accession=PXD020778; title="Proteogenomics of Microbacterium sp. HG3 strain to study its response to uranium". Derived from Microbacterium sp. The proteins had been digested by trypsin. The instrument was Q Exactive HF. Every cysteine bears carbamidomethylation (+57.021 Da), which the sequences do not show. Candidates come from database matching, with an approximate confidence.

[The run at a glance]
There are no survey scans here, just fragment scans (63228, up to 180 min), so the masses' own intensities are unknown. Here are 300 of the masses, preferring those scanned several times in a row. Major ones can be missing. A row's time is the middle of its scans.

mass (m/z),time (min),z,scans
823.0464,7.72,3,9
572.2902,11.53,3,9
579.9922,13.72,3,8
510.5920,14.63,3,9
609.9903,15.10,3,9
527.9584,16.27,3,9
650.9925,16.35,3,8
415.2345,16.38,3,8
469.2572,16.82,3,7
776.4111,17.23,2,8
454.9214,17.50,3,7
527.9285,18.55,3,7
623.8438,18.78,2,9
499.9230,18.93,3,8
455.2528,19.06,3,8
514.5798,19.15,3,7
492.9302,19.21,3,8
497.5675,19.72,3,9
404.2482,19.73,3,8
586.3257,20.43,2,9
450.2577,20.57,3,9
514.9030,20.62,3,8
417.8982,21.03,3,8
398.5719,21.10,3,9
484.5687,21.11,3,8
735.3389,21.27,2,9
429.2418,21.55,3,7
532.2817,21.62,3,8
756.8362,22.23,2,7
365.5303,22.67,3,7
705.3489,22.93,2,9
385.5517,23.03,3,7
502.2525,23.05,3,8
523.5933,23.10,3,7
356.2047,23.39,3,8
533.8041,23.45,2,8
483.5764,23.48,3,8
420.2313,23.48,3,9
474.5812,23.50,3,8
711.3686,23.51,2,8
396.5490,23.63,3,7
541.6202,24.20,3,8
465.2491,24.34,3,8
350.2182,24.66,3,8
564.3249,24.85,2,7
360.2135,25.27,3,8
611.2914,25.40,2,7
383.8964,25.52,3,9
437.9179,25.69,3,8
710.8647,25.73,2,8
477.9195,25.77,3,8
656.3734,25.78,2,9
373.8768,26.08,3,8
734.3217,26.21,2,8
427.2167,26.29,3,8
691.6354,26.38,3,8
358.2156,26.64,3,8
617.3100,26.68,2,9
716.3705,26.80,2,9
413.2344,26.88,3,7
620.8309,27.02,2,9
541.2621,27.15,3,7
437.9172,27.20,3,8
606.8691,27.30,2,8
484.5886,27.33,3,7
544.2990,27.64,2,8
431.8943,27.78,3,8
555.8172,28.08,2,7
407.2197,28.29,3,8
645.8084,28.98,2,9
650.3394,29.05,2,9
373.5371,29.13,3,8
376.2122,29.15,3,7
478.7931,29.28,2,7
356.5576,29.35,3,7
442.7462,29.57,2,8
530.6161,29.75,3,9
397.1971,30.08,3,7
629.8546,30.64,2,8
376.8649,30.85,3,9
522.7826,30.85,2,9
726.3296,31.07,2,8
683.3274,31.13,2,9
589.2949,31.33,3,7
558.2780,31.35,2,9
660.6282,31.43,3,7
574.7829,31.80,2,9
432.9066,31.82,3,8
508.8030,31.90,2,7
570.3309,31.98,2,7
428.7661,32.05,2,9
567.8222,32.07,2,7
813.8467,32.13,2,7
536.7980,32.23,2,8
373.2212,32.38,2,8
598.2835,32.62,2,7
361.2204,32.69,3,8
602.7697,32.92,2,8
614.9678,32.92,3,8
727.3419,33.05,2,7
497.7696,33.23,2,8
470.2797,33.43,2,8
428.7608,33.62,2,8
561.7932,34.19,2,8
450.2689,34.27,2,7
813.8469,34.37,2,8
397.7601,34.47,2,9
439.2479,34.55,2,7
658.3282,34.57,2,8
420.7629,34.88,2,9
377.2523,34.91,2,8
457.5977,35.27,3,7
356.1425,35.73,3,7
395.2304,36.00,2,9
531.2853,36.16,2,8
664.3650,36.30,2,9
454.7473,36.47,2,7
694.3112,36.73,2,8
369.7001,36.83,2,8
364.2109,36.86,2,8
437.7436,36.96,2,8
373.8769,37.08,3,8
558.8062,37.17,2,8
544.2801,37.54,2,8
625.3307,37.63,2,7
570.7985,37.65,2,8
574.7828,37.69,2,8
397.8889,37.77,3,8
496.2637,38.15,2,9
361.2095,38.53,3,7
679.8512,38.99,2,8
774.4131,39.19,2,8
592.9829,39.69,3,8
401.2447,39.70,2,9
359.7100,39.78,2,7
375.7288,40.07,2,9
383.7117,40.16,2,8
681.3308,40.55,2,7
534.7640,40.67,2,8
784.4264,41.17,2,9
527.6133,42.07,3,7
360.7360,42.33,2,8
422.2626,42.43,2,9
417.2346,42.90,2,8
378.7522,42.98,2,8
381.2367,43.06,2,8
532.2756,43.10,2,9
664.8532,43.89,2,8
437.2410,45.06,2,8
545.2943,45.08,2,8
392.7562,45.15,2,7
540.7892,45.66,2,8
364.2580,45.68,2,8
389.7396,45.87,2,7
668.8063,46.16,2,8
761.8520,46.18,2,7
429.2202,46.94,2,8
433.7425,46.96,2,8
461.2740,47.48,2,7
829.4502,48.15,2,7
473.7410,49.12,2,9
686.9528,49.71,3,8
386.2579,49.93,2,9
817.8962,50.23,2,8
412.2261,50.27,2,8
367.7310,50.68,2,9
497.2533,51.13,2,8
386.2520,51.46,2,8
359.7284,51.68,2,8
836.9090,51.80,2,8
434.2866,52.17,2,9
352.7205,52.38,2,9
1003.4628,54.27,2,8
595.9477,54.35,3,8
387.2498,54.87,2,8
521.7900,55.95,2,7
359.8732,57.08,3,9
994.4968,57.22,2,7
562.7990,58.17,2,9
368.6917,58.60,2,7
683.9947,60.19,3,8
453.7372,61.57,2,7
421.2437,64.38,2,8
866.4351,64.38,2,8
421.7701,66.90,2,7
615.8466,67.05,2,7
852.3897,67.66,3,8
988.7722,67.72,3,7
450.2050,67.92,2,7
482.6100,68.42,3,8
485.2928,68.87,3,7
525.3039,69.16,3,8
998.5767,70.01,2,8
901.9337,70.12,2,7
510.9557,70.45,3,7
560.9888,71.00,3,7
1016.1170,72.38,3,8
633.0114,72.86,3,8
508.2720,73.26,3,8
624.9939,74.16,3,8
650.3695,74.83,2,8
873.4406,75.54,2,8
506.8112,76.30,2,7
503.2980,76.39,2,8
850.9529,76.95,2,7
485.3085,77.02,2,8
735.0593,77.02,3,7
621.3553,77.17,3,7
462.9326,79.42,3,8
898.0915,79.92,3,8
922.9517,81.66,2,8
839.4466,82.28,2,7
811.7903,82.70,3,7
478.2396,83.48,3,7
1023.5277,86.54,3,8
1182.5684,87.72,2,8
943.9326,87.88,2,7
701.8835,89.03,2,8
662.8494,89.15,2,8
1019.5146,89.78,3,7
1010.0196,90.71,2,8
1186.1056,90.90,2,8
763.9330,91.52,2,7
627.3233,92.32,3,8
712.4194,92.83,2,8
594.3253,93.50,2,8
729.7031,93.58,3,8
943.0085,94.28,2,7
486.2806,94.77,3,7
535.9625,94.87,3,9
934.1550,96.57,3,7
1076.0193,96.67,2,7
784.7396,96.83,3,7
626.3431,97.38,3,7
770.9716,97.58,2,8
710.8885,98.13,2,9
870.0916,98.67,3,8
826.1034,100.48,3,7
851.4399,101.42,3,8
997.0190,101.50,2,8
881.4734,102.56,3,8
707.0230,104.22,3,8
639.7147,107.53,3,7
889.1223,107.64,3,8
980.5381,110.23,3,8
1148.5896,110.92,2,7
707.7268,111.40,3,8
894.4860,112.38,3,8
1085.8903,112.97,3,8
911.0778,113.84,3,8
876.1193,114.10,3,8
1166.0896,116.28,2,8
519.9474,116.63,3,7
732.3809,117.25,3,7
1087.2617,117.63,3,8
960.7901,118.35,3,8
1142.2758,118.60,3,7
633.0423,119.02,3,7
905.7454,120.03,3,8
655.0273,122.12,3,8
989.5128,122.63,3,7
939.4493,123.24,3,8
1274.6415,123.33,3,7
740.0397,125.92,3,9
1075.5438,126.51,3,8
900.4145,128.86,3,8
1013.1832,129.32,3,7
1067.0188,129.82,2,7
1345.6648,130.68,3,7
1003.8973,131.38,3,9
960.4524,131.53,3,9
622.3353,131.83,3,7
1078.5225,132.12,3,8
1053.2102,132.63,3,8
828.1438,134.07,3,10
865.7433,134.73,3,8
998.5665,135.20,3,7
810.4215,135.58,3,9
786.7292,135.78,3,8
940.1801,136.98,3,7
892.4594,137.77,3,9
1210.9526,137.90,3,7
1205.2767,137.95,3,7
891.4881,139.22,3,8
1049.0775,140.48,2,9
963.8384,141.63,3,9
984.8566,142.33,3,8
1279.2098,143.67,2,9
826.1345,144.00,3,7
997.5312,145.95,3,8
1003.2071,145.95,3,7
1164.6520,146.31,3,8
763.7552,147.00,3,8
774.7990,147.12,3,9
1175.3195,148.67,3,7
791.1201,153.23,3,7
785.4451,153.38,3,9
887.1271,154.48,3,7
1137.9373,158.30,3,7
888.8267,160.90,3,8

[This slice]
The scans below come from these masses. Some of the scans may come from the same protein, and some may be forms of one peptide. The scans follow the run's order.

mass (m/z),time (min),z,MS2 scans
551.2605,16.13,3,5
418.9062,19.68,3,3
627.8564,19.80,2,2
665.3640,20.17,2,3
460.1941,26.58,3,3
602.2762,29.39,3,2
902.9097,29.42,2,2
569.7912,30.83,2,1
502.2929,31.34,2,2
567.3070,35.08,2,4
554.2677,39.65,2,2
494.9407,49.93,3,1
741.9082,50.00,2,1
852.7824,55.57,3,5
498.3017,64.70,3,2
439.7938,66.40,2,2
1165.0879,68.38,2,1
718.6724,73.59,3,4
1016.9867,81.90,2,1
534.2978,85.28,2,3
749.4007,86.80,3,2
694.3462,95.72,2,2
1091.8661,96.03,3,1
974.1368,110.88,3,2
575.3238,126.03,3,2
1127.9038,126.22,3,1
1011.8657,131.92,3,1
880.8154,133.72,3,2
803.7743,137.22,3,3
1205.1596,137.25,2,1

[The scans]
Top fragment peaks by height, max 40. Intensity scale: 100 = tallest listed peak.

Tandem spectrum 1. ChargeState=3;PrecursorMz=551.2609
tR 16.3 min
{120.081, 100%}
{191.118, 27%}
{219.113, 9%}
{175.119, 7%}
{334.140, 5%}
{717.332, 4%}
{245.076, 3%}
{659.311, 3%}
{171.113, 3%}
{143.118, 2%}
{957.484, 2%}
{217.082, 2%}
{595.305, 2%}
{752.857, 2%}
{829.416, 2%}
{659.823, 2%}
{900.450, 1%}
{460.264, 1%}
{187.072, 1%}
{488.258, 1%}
Peak annotations: 120.081: Imm-F, 143.118: int. GL-CO, 171.113: int. GL, 175.119: y1, 187.072: int. AD, 191.118: a2, 217.082: int. SE, 219.113: b2, 245.076: int. DE, 334.140: b3, 460.264: y3, 595.305: y11 2+, 659.311: y5-NH3, 659.823: y12 2+, 717.332: y13 2+, 752.857: y14 2+, 829.416: y7-NH3, 900.450: y8-NH3, 957.484: y9-NH3
ID: FADENTGAGLSERER (confidence 0.90)

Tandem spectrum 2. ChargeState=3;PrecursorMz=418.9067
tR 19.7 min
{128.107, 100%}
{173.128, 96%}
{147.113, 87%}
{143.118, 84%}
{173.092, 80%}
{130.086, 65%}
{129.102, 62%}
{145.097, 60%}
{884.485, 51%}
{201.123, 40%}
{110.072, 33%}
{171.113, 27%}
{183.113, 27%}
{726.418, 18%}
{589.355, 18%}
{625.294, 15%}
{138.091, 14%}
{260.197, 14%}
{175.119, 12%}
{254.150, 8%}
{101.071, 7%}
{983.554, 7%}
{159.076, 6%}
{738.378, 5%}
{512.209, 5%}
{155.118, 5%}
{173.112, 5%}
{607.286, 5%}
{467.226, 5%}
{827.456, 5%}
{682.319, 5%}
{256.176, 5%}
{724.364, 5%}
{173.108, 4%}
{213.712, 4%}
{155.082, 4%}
Peak annotations: 110.072: Imm-H, 129.102: y1-H2O, 130.086: y1-NH3, 143.118: int. AV-CO, 145.097: int. TA-CO, 147.113: y1, 155.082: int. TA-H2O, 159.076: int. GT, 171.113: int. AV, 173.092: int. TA, 173.128: a2, 183.113: b2-H2O, 201.123: b2, 254.150: b3-H2O, 260.197: y2, 467.226: int. HSEL, 589.355: y5, 726.418: y6, 827.456: y7, 884.485: y8, 983.554: y9
ID: VTAVGTHSELLK (confidence 0.99)
Protein: ABC transporter ATP-binding protein/permease (NMQ05_05535, A0ACD4B985, Microbacterium maritypicum)

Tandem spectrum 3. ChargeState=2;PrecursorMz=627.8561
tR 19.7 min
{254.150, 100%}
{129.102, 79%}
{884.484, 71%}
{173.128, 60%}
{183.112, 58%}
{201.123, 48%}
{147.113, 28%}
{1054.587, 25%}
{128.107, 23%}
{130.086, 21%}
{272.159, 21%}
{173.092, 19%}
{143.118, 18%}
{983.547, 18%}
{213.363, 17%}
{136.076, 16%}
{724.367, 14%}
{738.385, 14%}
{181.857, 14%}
Same neutral mass as scan 2, in a different charge state and at about the same time. Recurring here: that scan's b2, y1, y8 and y9.
Peak annotations: 129.102: y1-H2O, 130.086: y1-NH3, 147.113: y1, 173.092: int. TA, 173.128: a2, 183.112: b2-H2O, 201.123: b2, 254.150: b3-H2O, 272.159: b3, 884.484: y8, 983.547: y9, 1054.587: y10
ID: VTAVGTHSELLK (confidence 0.90)
Protein: ABC transporter ATP-binding protein/permease (NMQ05_05535, A0ACD4B985, Microbacterium maritypicum)

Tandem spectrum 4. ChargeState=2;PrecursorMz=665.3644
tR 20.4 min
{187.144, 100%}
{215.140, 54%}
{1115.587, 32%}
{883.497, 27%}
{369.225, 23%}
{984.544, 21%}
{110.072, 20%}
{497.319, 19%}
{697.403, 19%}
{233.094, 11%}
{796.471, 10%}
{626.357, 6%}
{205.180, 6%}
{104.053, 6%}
Peak annotations: 104.053: Imm-M, 187.144: a2, 215.140: b2, 233.094: int. MT, 369.225: y3, 497.319: y4, 626.357: y5, 697.403: y6, 796.471: y7, 883.497: y8, 984.544: y9, 1115.587: y10
ID: TIMTSVAEKPPR (confidence 0.99)

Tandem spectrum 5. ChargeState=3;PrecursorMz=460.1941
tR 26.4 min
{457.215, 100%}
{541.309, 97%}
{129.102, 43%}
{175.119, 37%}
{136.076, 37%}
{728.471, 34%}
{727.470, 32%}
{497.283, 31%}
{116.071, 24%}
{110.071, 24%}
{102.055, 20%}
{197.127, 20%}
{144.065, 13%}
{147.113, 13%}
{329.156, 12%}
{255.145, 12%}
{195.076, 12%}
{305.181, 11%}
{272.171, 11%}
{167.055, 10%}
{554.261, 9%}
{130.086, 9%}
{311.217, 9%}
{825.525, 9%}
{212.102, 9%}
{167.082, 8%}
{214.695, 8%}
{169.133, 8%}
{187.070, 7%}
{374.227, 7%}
Peak annotations: no ion series assigned
ID: unidentified

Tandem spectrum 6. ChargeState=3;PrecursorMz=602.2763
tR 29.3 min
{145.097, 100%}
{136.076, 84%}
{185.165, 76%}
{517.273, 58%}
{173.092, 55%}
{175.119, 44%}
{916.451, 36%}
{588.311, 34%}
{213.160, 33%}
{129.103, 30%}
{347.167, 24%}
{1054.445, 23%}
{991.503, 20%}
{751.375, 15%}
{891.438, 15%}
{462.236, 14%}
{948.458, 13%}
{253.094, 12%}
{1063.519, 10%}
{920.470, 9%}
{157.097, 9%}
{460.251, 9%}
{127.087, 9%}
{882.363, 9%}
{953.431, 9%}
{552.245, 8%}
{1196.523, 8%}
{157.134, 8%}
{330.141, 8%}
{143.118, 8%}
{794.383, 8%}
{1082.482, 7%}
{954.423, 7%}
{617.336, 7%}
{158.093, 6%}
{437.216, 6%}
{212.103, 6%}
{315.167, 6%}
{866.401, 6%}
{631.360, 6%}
Peak annotations: 136.076: Imm-Y, 145.097: a2, 158.093: y1-NH3, 173.092: b2, 175.119: y1, 253.094: int. DH, 330.141: y3-NH3, 347.167: y3, 437.216: int. LADH, 460.251: y4, 517.273: y5, 588.311: y6, 751.375: y7, 866.401: y8, 953.431: y9, 1054.445: b10, 1196.523: y11
ID: TALADHDQSDYAGLGDR (confidence 0.99)

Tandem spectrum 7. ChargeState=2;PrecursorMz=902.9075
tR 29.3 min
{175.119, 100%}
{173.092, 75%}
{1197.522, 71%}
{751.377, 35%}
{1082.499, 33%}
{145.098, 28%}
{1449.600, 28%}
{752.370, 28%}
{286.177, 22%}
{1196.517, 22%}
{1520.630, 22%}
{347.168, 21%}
The same neutral mass as scan 6, in a different charge state and at about the same time. Recurring here: scan 6's b2, y1, y3, y7 and y11.
Peak annotations: 145.098: a2, 173.092: b2, 175.119: y1, 286.177: b3, 347.168: y3, 751.377: y7, 1196.517: y11
ID: TALADHDQSDYAGLGDR (confidence 0.90)

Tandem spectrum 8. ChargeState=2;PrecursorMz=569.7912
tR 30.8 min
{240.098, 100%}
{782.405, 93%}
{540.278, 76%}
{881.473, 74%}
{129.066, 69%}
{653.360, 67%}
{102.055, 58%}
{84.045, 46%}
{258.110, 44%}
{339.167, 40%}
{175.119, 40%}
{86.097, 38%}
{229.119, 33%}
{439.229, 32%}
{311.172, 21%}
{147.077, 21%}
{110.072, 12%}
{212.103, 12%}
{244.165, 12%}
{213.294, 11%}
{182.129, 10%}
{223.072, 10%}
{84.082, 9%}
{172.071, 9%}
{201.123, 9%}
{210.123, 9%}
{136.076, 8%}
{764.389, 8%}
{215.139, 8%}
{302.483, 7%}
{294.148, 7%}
Peak annotations: 84.045: Imm-E-H2O, 86.097: Imm-L/I, 102.055: a1, 136.076: Imm-Y, 175.119: y1, 201.123: int. VE-CO, 215.139: int. IT, 229.119: int. VE, 240.098: b2-H2O, 258.110: b2, 339.167: b3-H2O, 439.229: y3, 540.278: y4, 653.360: y5, 764.389: y6-H2O, 782.405: y6, 881.473: y7
ID: EQVEITTYR (confidence 0.99)
Protein: CCA tRNA nucleotidyltransferase (F6W70_17030, A0AAD3WZQ4, Microbacterium maritypicum)

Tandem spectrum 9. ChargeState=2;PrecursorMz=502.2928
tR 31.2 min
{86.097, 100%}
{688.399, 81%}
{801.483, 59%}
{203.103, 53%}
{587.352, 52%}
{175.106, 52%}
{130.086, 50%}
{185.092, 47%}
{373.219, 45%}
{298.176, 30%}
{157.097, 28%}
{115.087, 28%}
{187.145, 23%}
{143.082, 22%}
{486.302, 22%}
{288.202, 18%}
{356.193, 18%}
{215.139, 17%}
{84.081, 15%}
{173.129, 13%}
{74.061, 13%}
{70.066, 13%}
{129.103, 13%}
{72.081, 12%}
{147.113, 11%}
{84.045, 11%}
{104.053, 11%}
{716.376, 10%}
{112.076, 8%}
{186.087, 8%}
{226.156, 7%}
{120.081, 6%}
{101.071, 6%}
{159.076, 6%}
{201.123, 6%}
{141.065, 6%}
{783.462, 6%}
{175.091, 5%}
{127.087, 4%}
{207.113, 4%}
Peak annotations: 70.066: Imm-P, 74.061: a1, 86.097: Imm-L/I, 175.106: a2, 185.092: b2-H2O, 187.145: int. TL-CO, 203.103: b2, 215.139: int. TL, 298.176: b3-H2O, 356.193: y3-NH3, 373.219: y3, 486.302: y4, 587.352: y5, 688.399: y6, 801.483: y7
ID: TTLTTLPTR (confidence 0.99)
Protein: ABC transporter ATP-binding protein/permease (NMQ05_05535, A0ACD4B985, Microbacterium maritypicum)

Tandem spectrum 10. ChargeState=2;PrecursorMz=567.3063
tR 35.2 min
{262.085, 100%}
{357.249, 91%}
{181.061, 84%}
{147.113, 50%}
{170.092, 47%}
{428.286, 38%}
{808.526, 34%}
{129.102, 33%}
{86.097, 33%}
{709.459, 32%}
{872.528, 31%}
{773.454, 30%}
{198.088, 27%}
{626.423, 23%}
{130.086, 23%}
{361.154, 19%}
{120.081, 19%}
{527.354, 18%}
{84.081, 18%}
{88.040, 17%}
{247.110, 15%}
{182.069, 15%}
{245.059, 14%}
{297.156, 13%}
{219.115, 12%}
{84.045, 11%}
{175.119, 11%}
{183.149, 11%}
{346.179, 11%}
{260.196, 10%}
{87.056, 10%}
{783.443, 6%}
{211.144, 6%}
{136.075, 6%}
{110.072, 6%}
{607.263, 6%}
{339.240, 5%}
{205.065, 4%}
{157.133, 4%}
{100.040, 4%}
Peak annotations: 84.081: Imm-K-NH3, 86.097: Imm-L/I, 87.056: a1, 129.102: y1-H2O, 130.086: y1-NH3, 147.113: y1, 183.149: int. PL-CO, 198.088: b2-CH4SO, 211.144: int. PL, 219.115: int. M(ox)V-CO, 245.059: b2-NH3, 247.110: int. M(ox)V, 260.196: y2, 262.085: b2, 297.156: b3-CH4SO, 339.240: y3-H2O, 346.179: int. VM(ox)V, 357.249: y3, 361.154: b3, 428.286: y4, 527.354: y5, 607.263: b5, 626.423: y6, 709.459: y7-CH4SO, 773.454: y7, 808.526: y8-CH4SO, 872.528: y8
ID: NM(ox)VM(ox)VVAPLK (confidence 0.99)
Protein: Translation initiation factor IF-3 (infC, A0AAD3X251, Microbacterium maritypicum)

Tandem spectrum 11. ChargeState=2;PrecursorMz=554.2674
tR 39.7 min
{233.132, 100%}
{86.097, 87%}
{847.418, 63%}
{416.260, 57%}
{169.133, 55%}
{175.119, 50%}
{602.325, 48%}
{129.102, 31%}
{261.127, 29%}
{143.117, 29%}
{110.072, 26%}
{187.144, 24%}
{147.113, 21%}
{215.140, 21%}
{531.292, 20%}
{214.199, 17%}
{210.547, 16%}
Peak annotations: 86.097: Imm-L/I, 175.119: y1, 233.132: a2, 261.127: b2, 416.260: y4, 531.292: y5, 602.325: y6, 847.418: y8
ID: M(ox)LNMADGLAR (confidence 0.99)
Protein: CCA tRNA nucleotidyltransferase (F6W70_17030, A0AAD3WZQ4, Microbacterium maritypicum)

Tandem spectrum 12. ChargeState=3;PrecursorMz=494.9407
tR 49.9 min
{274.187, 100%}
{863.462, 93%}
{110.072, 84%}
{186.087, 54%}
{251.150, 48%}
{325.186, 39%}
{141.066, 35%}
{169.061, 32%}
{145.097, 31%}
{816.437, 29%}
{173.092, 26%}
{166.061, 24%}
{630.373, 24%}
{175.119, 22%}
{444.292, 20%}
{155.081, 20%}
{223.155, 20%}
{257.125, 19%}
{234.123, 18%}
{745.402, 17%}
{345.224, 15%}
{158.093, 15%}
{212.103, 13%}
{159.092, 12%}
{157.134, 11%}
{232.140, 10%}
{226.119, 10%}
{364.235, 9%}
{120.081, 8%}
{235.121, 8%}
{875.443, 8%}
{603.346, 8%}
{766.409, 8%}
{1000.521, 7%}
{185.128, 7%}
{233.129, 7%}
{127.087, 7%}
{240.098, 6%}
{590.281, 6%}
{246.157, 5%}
Peak annotations: 110.072: Imm-H, 157.134: int. AI-CO, 158.093: a2, 169.061: b2-NH3, 175.119: y1, 185.128: int. AI, 186.087: b2, 223.155: int. LH-CO, 235.121: int. HP, 240.098: b3-NH3, 251.150: int. LH, 257.125: b3, 274.187: y2, 364.235: int. ILH, 590.281: int. PYTLD, 603.346: y5, 766.409: y6, 863.462: y7, 1000.521: y8
ID: ANAILHPYTLDVR (confidence 0.99)

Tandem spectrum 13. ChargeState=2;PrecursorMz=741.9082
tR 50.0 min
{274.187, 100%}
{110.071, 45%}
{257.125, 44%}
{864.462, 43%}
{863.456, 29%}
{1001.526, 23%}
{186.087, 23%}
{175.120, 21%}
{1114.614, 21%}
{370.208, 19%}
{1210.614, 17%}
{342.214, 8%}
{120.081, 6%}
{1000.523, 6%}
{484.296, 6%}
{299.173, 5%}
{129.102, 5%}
The same neutral mass as scan 12, at another charge and at about the same time. Shared peaks include scan 12's b2, b3, y1, y2, y7 and y8.
Peak annotations: 110.071: Imm-H, 175.120: y1, 186.087: b2, 257.125: b3, 274.187: y2, 299.173: int. NAI, 342.214: a4, 370.208: b4, 863.456: y7, 1000.523: y8
ID: ANAILHPYTLDVR (confidence 0.99)

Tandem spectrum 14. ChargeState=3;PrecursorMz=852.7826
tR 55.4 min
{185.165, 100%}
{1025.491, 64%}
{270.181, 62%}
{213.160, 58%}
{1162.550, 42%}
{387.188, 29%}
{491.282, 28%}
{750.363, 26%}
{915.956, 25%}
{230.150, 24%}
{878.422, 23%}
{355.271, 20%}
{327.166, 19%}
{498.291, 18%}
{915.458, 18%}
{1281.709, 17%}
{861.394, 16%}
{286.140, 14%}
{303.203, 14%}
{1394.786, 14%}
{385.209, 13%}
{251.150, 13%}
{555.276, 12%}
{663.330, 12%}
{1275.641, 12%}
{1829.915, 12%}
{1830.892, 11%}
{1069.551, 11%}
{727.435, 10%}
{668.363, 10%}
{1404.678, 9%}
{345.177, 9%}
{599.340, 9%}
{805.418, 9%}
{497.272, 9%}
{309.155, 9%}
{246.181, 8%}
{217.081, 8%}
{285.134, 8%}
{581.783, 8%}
Peak annotations: 185.165: a2, 213.160: b2, 217.081: int. DT, 230.150: int. TK, 246.181: y2, 251.150: int. IH, 270.181: b3, 285.134: int. HF, 286.140: int. GLD, 303.203: y3, 327.166: int. PGAT, 345.177: int. DTK, 385.209: int. VGLD, 387.188: int. GLDT, 491.282: y5, 498.291: b5, 555.276: int. PGATVE, 581.783: y11 2+, 599.340: b6, 663.330: y7, 727.435: b7, 750.363: y8, 861.394: y9-NH3, 878.422: y9, 915.458: y18 2+, 915.956: y18 2+ isotope, 1025.491: y10, 1162.550: y11, 1275.641: y12, 1281.709: b13, 1394.786: b14, 1404.678: y13, 1829.915: y18
ID: IVGLDTKPGATVEIHFQSGDSTGVK (confidence 0.99)

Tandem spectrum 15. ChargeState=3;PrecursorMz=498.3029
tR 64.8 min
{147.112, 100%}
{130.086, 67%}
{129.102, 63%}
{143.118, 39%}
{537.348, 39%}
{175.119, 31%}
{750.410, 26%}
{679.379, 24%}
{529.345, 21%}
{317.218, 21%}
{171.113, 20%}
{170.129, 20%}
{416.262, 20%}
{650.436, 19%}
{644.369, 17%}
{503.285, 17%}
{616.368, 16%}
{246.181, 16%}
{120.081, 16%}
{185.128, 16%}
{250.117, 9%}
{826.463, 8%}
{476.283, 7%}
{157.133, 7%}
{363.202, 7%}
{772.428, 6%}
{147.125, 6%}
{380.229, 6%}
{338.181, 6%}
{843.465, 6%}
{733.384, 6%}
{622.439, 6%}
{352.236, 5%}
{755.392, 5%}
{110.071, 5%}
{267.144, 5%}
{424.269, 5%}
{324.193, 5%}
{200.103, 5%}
Peak annotations: 175.119: y1, 352.236: b7-H2O 2+, 416.262: y4, 424.269: b4, 529.345: y5, 537.348: b5, 622.439: a6, 644.369: y6, 650.436: b6, 755.392: y7-NH3, 772.428: y7, 843.465: y8
ID: RPVALIAQDLGLAR (confidence 0.99)
Protein: Lrp/AsnC family transcriptional regulator (NMQ05_12640, A0ACD4BBL8, Microbacterium maritypicum)

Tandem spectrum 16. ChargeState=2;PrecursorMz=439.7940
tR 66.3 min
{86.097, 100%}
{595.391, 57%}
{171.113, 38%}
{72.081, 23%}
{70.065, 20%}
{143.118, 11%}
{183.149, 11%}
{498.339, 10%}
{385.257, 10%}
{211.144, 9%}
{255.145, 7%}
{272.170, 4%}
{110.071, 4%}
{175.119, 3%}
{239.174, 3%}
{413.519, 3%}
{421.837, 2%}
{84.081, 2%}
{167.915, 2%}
Peak annotations: 70.065: Imm-P, 72.081: Imm-V, 86.097: Imm-L/I, 143.118: a2, 171.113: b2, 175.119: y1, 183.149: int. IP-CO, 211.144: int. IP, 255.145: y2-NH3, 272.170: y2, 385.257: y3, 498.339: y4, 595.391: y5
ID: VAIPLLPR (confidence 0.70); alternatively GLLPLLPR (confidence 0.20)

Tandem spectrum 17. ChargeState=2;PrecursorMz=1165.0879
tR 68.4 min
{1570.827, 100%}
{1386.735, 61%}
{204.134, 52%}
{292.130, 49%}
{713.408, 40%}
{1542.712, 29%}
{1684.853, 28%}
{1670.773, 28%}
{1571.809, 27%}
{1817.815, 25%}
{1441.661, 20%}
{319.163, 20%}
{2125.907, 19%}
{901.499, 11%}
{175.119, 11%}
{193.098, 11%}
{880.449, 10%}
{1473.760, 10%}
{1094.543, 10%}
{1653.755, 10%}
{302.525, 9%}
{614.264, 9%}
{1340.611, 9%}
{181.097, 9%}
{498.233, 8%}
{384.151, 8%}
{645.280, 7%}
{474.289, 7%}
Peak annotations: 175.119: y1, 474.289: y3, 498.233: int. PSAQN, 645.280: b7, 713.408: y6, 901.499: y8, 1386.735: y13, 1473.760: y14, 1570.827: y15, 1684.853: y16
ID: SSSPSAQNPSPSSTLSTPAALWR (confidence 0.90)
Protein: ABC transporter ATP-binding protein/permease (NMQ05_05535, A0ACD4B985, Microbacterium maritypicum)

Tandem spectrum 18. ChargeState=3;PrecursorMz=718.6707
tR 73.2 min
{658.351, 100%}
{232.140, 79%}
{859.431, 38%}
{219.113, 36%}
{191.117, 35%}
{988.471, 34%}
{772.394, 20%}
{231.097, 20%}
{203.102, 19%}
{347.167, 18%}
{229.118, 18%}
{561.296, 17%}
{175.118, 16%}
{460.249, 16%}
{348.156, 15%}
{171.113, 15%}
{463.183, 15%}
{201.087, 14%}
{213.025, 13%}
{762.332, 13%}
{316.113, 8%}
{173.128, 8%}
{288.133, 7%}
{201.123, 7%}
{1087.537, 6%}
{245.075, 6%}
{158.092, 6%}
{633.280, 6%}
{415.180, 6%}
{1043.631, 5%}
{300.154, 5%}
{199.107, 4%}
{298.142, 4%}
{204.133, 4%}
Peak annotations: 158.092: y1-NH3, 171.113: int. VA, 173.128: int. TV-CO, 175.118: y1, 191.117: a2, 199.107: int. PT, 201.087: int. AE, 201.123: int. TV, 219.113: b2, 229.118: int. VE, 232.140: y2, 245.075: int. ED, 300.154: int. VAE, 316.113: int. AED, 347.167: y3, 348.156: b3, 415.180: int. AEDV, 460.249: y4, 463.183: b4, 561.296: y5, 633.280: b6, 658.351: y6, 762.332: b7, 772.394: y7, 859.431: y8, 988.471: y9, 1087.537: y10
ID: FAEDVAEFGTVESNPTIDGR (confidence 0.99)
Protein: Translation initiation factor IF-3 (infC, A0AAD3X251, Microbacterium maritypicum)

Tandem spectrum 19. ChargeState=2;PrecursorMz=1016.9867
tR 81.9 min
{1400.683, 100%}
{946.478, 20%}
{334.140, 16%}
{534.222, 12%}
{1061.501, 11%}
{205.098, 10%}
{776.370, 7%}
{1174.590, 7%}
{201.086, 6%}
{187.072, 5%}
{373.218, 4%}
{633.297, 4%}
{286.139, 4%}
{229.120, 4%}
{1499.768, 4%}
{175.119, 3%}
Peak annotations: 175.119: y1, 187.072: int. GE, 201.086: b2, 205.098: int. FG, 229.120: int. EV, 286.139: int. GEV, 334.140: int. EFG, 373.218: y3, 534.222: b5, 633.297: b6, 776.370: y8, 946.478: y10, 1061.501: y11, 1174.590: y12, 1400.683: y14, 1499.768: y15
ID: AEFGEVPEIDGISAGGMPTR (confidence 0.90)

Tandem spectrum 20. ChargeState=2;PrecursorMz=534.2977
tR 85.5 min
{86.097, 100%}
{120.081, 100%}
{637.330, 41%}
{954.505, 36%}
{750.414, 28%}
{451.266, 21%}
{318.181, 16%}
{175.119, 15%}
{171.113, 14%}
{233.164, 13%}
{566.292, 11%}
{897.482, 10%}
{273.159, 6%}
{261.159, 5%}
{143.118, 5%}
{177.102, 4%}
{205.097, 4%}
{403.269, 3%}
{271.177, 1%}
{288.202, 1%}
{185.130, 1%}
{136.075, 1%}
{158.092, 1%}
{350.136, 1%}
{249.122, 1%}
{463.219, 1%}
Peak annotations: 86.097: Imm-L/I, 120.081: Imm-F, 136.075: Imm-Y, 143.118: a2, 158.092: y1-NH3, 171.113: b2, 175.119: y1, 177.102: int. GF-CO, 185.130: int. LA, 205.097: int. GF, 233.164: int. FL-CO, 261.159: int. FL, 271.177: y2-NH3, 288.202: y2, 318.181: b3, 350.136: int. ADY, 451.266: y3, 463.219: int. LADY, 566.292: y4, 637.330: y5, 750.414: y6, 897.482: y7, 954.505: y8
ID: IGFLADYLR (confidence 0.99)

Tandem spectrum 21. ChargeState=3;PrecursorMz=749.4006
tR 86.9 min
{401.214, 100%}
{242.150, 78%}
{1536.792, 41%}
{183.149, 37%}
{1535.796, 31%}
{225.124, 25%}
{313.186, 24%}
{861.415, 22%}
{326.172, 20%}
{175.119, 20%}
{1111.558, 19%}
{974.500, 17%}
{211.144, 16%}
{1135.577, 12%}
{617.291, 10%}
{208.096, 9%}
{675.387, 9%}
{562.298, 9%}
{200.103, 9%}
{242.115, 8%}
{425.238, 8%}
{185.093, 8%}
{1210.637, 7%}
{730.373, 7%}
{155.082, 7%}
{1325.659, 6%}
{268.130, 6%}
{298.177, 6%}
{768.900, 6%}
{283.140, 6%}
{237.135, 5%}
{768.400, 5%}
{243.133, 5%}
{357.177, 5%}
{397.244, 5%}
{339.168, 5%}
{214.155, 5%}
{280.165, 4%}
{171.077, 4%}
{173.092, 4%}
Peak annotations: 155.082: int. AT-H2O, 173.092: int. AT, 175.119: y1, 183.149: int. PI-CO, 185.093: int. SP, 200.103: int. QA, 211.144: int. PI, 214.155: a2, 225.124: b2-NH3, 237.135: int. VH, 242.150: b2, 280.165: int. SPI-H2O, 298.177: int. SPI, 313.186: b3, 326.172: int. PLD, 357.177: y6-NH3 2+, 401.214: y3, 425.238: int. PLDV, 562.298: int. PLDVH, 617.291: y5, 675.387: int. PLDVHL, 730.373: y6, 768.400: y13 2+, 768.900: y13 2+ isotope, 861.415: y7, 974.500: y8, 1111.558: y9, 1210.637: y10, 1325.659: y11, 1535.796: y13, 1536.792: y13 isotope
ID: IQATSPIPLDVHLMITDPER (confidence 0.99)
Protein: Ribulose-phosphate 3-epimerase (rpe, A0AAD3X522, Microbacterium maritypicum)

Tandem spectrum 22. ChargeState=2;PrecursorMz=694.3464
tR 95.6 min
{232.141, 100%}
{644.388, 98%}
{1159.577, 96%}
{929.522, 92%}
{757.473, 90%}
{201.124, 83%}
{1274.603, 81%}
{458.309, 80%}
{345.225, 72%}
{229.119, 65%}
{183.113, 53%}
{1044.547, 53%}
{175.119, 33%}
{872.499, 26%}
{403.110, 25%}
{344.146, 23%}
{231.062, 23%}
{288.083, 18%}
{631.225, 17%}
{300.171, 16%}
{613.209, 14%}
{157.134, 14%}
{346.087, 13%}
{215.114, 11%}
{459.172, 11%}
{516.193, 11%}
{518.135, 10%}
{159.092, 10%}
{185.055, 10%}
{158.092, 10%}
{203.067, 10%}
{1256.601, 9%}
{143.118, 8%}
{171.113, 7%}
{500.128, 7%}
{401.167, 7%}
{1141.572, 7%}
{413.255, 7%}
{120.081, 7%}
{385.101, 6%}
Peak annotations: 143.118: int. LG-CO, 158.092: y1-NH3, 159.092: Imm-W, 171.113: int. LG, 175.119: y1, 201.124: a2, 203.067: int. DD-CO, 215.114: y2-NH3, 229.119: b2, 231.062: int. DD, 232.141: y2, 288.083: int. DDG, 300.171: int. LW, 344.146: b3, 345.225: y3, 346.087: int. DDD, 401.167: int. DGDL, 403.110: int. DDDG, 413.255: int. LWL, 458.309: y4, 459.172: b4, 516.193: b5, 613.209: b6-H2O, 631.225: b6, 644.388: y5, 757.473: y6, 872.499: y7, 929.522: y8, 1044.547: y9, 1141.572: y10-H2O, 1159.577: y10, 1256.601: y11-H2O, 1274.603: y11
ID: LDDDGDLWLLGR (confidence 0.99)

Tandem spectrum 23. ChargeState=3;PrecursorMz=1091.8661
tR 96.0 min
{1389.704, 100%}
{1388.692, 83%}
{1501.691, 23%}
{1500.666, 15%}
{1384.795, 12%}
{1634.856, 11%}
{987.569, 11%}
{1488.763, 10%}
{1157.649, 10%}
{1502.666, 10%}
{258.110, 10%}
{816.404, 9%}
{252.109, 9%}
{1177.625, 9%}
Peak annotations: 816.404: y7, 1177.625: y10, 1388.692: y12, 1389.704: y12 isotope, 1500.666: b14, 1634.856: y14
ID: IATADFAHVDVMDNHFVPNLTFGPQMVER with an M+2 precursor (confidence 0.55)
Protein: Ribulose-phosphate 3-epimerase (rpe, A0AAD3X522, Microbacterium maritypicum), if the peptide is right

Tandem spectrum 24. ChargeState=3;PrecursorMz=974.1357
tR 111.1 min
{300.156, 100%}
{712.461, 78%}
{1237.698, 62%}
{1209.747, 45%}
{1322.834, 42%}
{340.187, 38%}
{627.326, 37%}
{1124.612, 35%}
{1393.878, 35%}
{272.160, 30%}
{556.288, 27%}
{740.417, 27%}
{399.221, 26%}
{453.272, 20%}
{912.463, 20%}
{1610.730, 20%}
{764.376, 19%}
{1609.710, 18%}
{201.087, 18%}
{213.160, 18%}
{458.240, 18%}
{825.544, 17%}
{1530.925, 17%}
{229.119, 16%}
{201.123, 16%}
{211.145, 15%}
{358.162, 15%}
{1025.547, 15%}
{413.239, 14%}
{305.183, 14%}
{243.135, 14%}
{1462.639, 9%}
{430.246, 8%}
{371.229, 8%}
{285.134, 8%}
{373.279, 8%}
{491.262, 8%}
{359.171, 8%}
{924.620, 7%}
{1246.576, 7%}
Peak annotations: 201.123: y2-NH3, 272.160: a3, 300.156: b3, 305.183: y3, 359.171: int. PGFG, 371.229: a4, 399.221: b4, 413.239: int. AEVL, 458.240: int. PGFGV, 491.262: y4, 764.376: y6, 1246.576: y10, 1462.639: y12, 1609.710: y13
ID: VAEVLENPGFGVVFTDHMVDICWSAK (confidence 0.90)

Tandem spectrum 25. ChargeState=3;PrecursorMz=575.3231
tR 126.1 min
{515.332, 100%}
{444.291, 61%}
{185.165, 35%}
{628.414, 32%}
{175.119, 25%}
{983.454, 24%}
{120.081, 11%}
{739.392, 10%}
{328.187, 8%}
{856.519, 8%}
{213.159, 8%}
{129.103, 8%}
Peak annotations: 175.119: y1, 185.165: a2, 213.159: b2, 328.187: b3, 444.291: y4, 515.332: y5, 628.414: y6, 739.392: b8, 856.519: y8, 983.454: b10
ID: LVDPTGGVEDLIAGVLR (confidence 0.99)
Protein: CCA tRNA nucleotidyltransferase (F6W70_17030, A0AAD3WZQ4, Microbacterium maritypicum)

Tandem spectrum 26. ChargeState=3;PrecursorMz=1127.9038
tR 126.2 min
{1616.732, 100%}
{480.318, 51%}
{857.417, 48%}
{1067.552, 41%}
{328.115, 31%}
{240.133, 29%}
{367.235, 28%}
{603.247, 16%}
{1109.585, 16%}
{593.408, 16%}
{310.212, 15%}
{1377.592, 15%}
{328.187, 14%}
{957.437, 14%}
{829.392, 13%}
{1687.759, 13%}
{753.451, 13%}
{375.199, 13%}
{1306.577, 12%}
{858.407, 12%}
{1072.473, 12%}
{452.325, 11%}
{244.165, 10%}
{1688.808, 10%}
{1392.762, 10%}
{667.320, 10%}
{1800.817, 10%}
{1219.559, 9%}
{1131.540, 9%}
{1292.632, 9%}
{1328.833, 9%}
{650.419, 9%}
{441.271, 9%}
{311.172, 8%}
Peak annotations: 240.133: int. APA, 311.172: int. APAA, 328.187: b3, 375.199: y3, 441.271: b4, 753.451: b8, 829.392: y7, 957.437: y8, 1072.473: y9, 1219.559: y10, 1306.577: y11, 1377.592: y12, 1616.732: y15, 1687.759: y16
ID: VVEIAAGIVDDEGTVLLAPAAASFDQFSGYAER (confidence 0.90)
Protein: UDP-N-acetylmuramoylalanine--D-glutamate ligase (murD, A0AAJ5VDN7, Microbacterium maritypicum)

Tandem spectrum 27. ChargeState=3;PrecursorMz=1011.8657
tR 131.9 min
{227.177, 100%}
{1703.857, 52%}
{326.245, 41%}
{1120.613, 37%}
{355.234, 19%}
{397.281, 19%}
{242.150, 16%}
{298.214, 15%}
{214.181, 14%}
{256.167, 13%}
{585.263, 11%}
Peak annotations: 227.177: b2, 242.150: int. VAA, 256.167: int. AAL, 326.245: b3, 355.234: int. LVAA, 397.281: b4, 1120.613: y11, 1703.857: y16
ID: LLVAALDSELSAFPEELDGFDRLVTGAGK (confidence 0.60)

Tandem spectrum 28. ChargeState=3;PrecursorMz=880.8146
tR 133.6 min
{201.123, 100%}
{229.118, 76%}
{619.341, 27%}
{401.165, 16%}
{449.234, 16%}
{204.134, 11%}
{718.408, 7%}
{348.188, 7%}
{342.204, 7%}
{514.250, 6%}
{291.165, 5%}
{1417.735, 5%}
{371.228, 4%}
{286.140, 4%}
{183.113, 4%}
Peak annotations: 201.123: a2, 204.134: y2, 229.118: b2, 286.140: int. LDG, 291.165: y3, 342.204: b3, 348.188: y4, 371.228: int. VGLT, 401.165: int. DGID, 449.234: y5, 514.250: b5, 619.341: y7, 718.408: y8, 1417.735: y15
ID: DLLDGIDLVLRPGETMALVGLTGSGK (confidence 0.90)
Protein: ABC transporter ATP-binding protein/permease (NMQ05_05535, A0ACD4B985, Microbacterium maritypicum)

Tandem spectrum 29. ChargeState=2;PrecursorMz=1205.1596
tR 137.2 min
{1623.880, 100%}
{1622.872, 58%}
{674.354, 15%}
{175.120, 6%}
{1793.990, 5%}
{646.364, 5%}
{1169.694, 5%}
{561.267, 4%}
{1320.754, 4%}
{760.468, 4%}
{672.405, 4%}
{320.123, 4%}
Peak annotations: 175.120: y1, 320.123: int. GFD, 672.405: y6, 674.354: b7, 1169.694: y11, 1622.872: y16, 1623.880: y16 isotope
ID: AIGFDLGIPGPSDLGVVEGLLVDR (confidence 0.50); alternatively AIGFDLGIPGPSDLGVVEGLIVDR (confidence 0.05)
Protein: UDP-N-acetylmuramoylalanine--D-glutamate ligase (murD, A0AAJ5VDN7, Microbacterium maritypicum), if the peptide is right

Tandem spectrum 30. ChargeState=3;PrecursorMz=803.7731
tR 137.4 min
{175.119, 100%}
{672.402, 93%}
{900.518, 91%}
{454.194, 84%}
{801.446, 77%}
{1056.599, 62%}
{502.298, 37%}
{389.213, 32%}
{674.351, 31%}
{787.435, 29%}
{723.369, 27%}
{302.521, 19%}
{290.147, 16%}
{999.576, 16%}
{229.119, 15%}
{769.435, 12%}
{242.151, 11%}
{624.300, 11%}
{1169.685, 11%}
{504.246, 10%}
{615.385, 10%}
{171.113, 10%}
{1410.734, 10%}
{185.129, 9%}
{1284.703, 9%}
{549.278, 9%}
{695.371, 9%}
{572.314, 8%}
Peak annotations: 171.113: int. IG, 175.119: y1, 185.129: b2, 229.119: int. DL, 242.151: b3, 290.147: y2, 389.213: b4, 454.194: int. PGPSD, 502.298: y4, 504.246: b5, 615.385: y5, 672.402: y6, 674.351: b7, 769.435: b8-H2O, 787.435: b8, 801.446: y7, 900.518: y8, 999.576: y9, 1056.599: y10, 1169.685: y11, 1284.703: y12, 1410.734: b15
ID: AIGFDLGIPGPSDLGVVEGLLVDR (confidence 0.85); alternatively AIGFDLGIPGPSDLGVVEGLIVDR (confidence 0.10)
Protein: UDP-N-acetylmuramoylalanine--D-glutamate ligase (murD, A0AAJ5VDN7, Microbacterium maritypicum)

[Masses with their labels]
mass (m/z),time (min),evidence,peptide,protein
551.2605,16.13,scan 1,FADENTGAGLSERER,-
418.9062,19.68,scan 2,VTAVGTHSELLK,ABC transporter ATP-binding protein/permease (A0ACD4B985)
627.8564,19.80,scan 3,VTAVGTHSELLK,ABC transporter ATP-binding protein/permease (A0ACD4B985)
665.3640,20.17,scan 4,TIMTSVAEKPPR,-
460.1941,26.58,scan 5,unknown,-
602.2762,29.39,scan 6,TALADHDQSDYAGLGDR,-
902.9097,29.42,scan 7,TALADHDQSDYAGLGDR,-
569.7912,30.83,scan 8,EQVEITTYR,CCA tRNA nucleotidyltransferase (A0AAD3WZQ4)
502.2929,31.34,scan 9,TTLTTLPTR,ABC transporter ATP-binding protein/permease (A0ACD4B985)
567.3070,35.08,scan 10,NM(ox)VM(ox)VVAPLK,infC
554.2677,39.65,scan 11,M(ox)LNMADGLAR,CCA tRNA nucleotidyltransferase (A0AAD3WZQ4)
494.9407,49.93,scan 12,ANAILHPYTLDVR,-
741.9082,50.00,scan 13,ANAILHPYTLDVR,-
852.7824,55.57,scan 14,IVGLDTKPGATVEIHFQSGDSTGVK,-
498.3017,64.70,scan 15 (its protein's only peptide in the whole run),RPVALIAQDLGLAR,Lrp/AsnC family transcriptional regulator (A0ACD4BBL8) (rests on one peptide)
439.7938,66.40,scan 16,VAIPLLPR (uncertain),-
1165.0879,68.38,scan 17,SSSPSAQNPSPSSTLSTPAALWR,ABC transporter ATP-binding protein/permease (A0ACD4B985)
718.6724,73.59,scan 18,FAEDVAEFGTVESNPTIDGR,infC
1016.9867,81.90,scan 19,AEFGEVPEIDGISAGGMPTR,-
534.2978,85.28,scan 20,IGFLADYLR,-
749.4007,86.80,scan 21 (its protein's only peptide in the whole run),IQATSPIPLDVHLMITDPER,rpe (rests on one peptide)
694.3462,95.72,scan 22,LDDDGDLWLLGR,-
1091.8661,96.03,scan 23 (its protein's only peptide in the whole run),IATADFAHVDVMDNHFVPNLTFGPQMVER with an M+2 precursor (uncertain),"rpe, if the peptide is right (rests on one peptide)"
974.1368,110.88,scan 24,VAEVLENPGFGVVFTDHMVDICWSAK,-
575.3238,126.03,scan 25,LVDPTGGVEDLIAGVLR,CCA tRNA nucleotidyltransferase (A0AAD3WZQ4)
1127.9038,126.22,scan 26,VVEIAAGIVDDEGTVLLAPAAASFDQFSGYAER,murD
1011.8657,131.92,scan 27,LLVAALDSELSAFPEELDGFDRLVTGAGK (uncertain),-
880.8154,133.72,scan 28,DLLDGIDLVLRPGETMALVGLTGSGK,ABC transporter ATP-binding protein/permease (A0ACD4B985)
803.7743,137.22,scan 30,AIGFDLGIPGPSDLGVVEGLLVDR,murD
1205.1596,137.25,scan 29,AIGFDLGIPGPSDLGVVEGLLVDR (uncertain),"murD, if the peptide is right"

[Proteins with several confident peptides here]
- Scans 2, 3, 9, 17 and 28: 4 peptides of ABC transporter ATP-binding protein/permease (NMQ05_05535, A0ACD4B985, Microbacterium maritypicum). These scans cover residues 2-24, 371-405 and 574-585 of its 643 residues.
- Scans 8, 11 and 25: 3 peptides of CCA tRNA nucleotidyltransferase (F6W70_17030, A0AAD3WZQ4, Microbacterium maritypicum). These scans cover residues 1-10, 92-100 and 142-158 of its 475 residues.
- Scans 10 and 18: 2 peptides of Translation initiation factor IF-3 (infC, A0AAD3X251, Microbacterium maritypicum). These scans cover residues 139-168 of its 207 residues.
- Scans 26 and 30: 2 peptides of UDP-N-acetylmuramoylalanine--D-glutamate ligase (murD, A0AAJ5VDN7, Microbacterium maritypicum). These scans cover residues 267-290 and 452-484 of its 511 residues. Scan 29 may belong here too.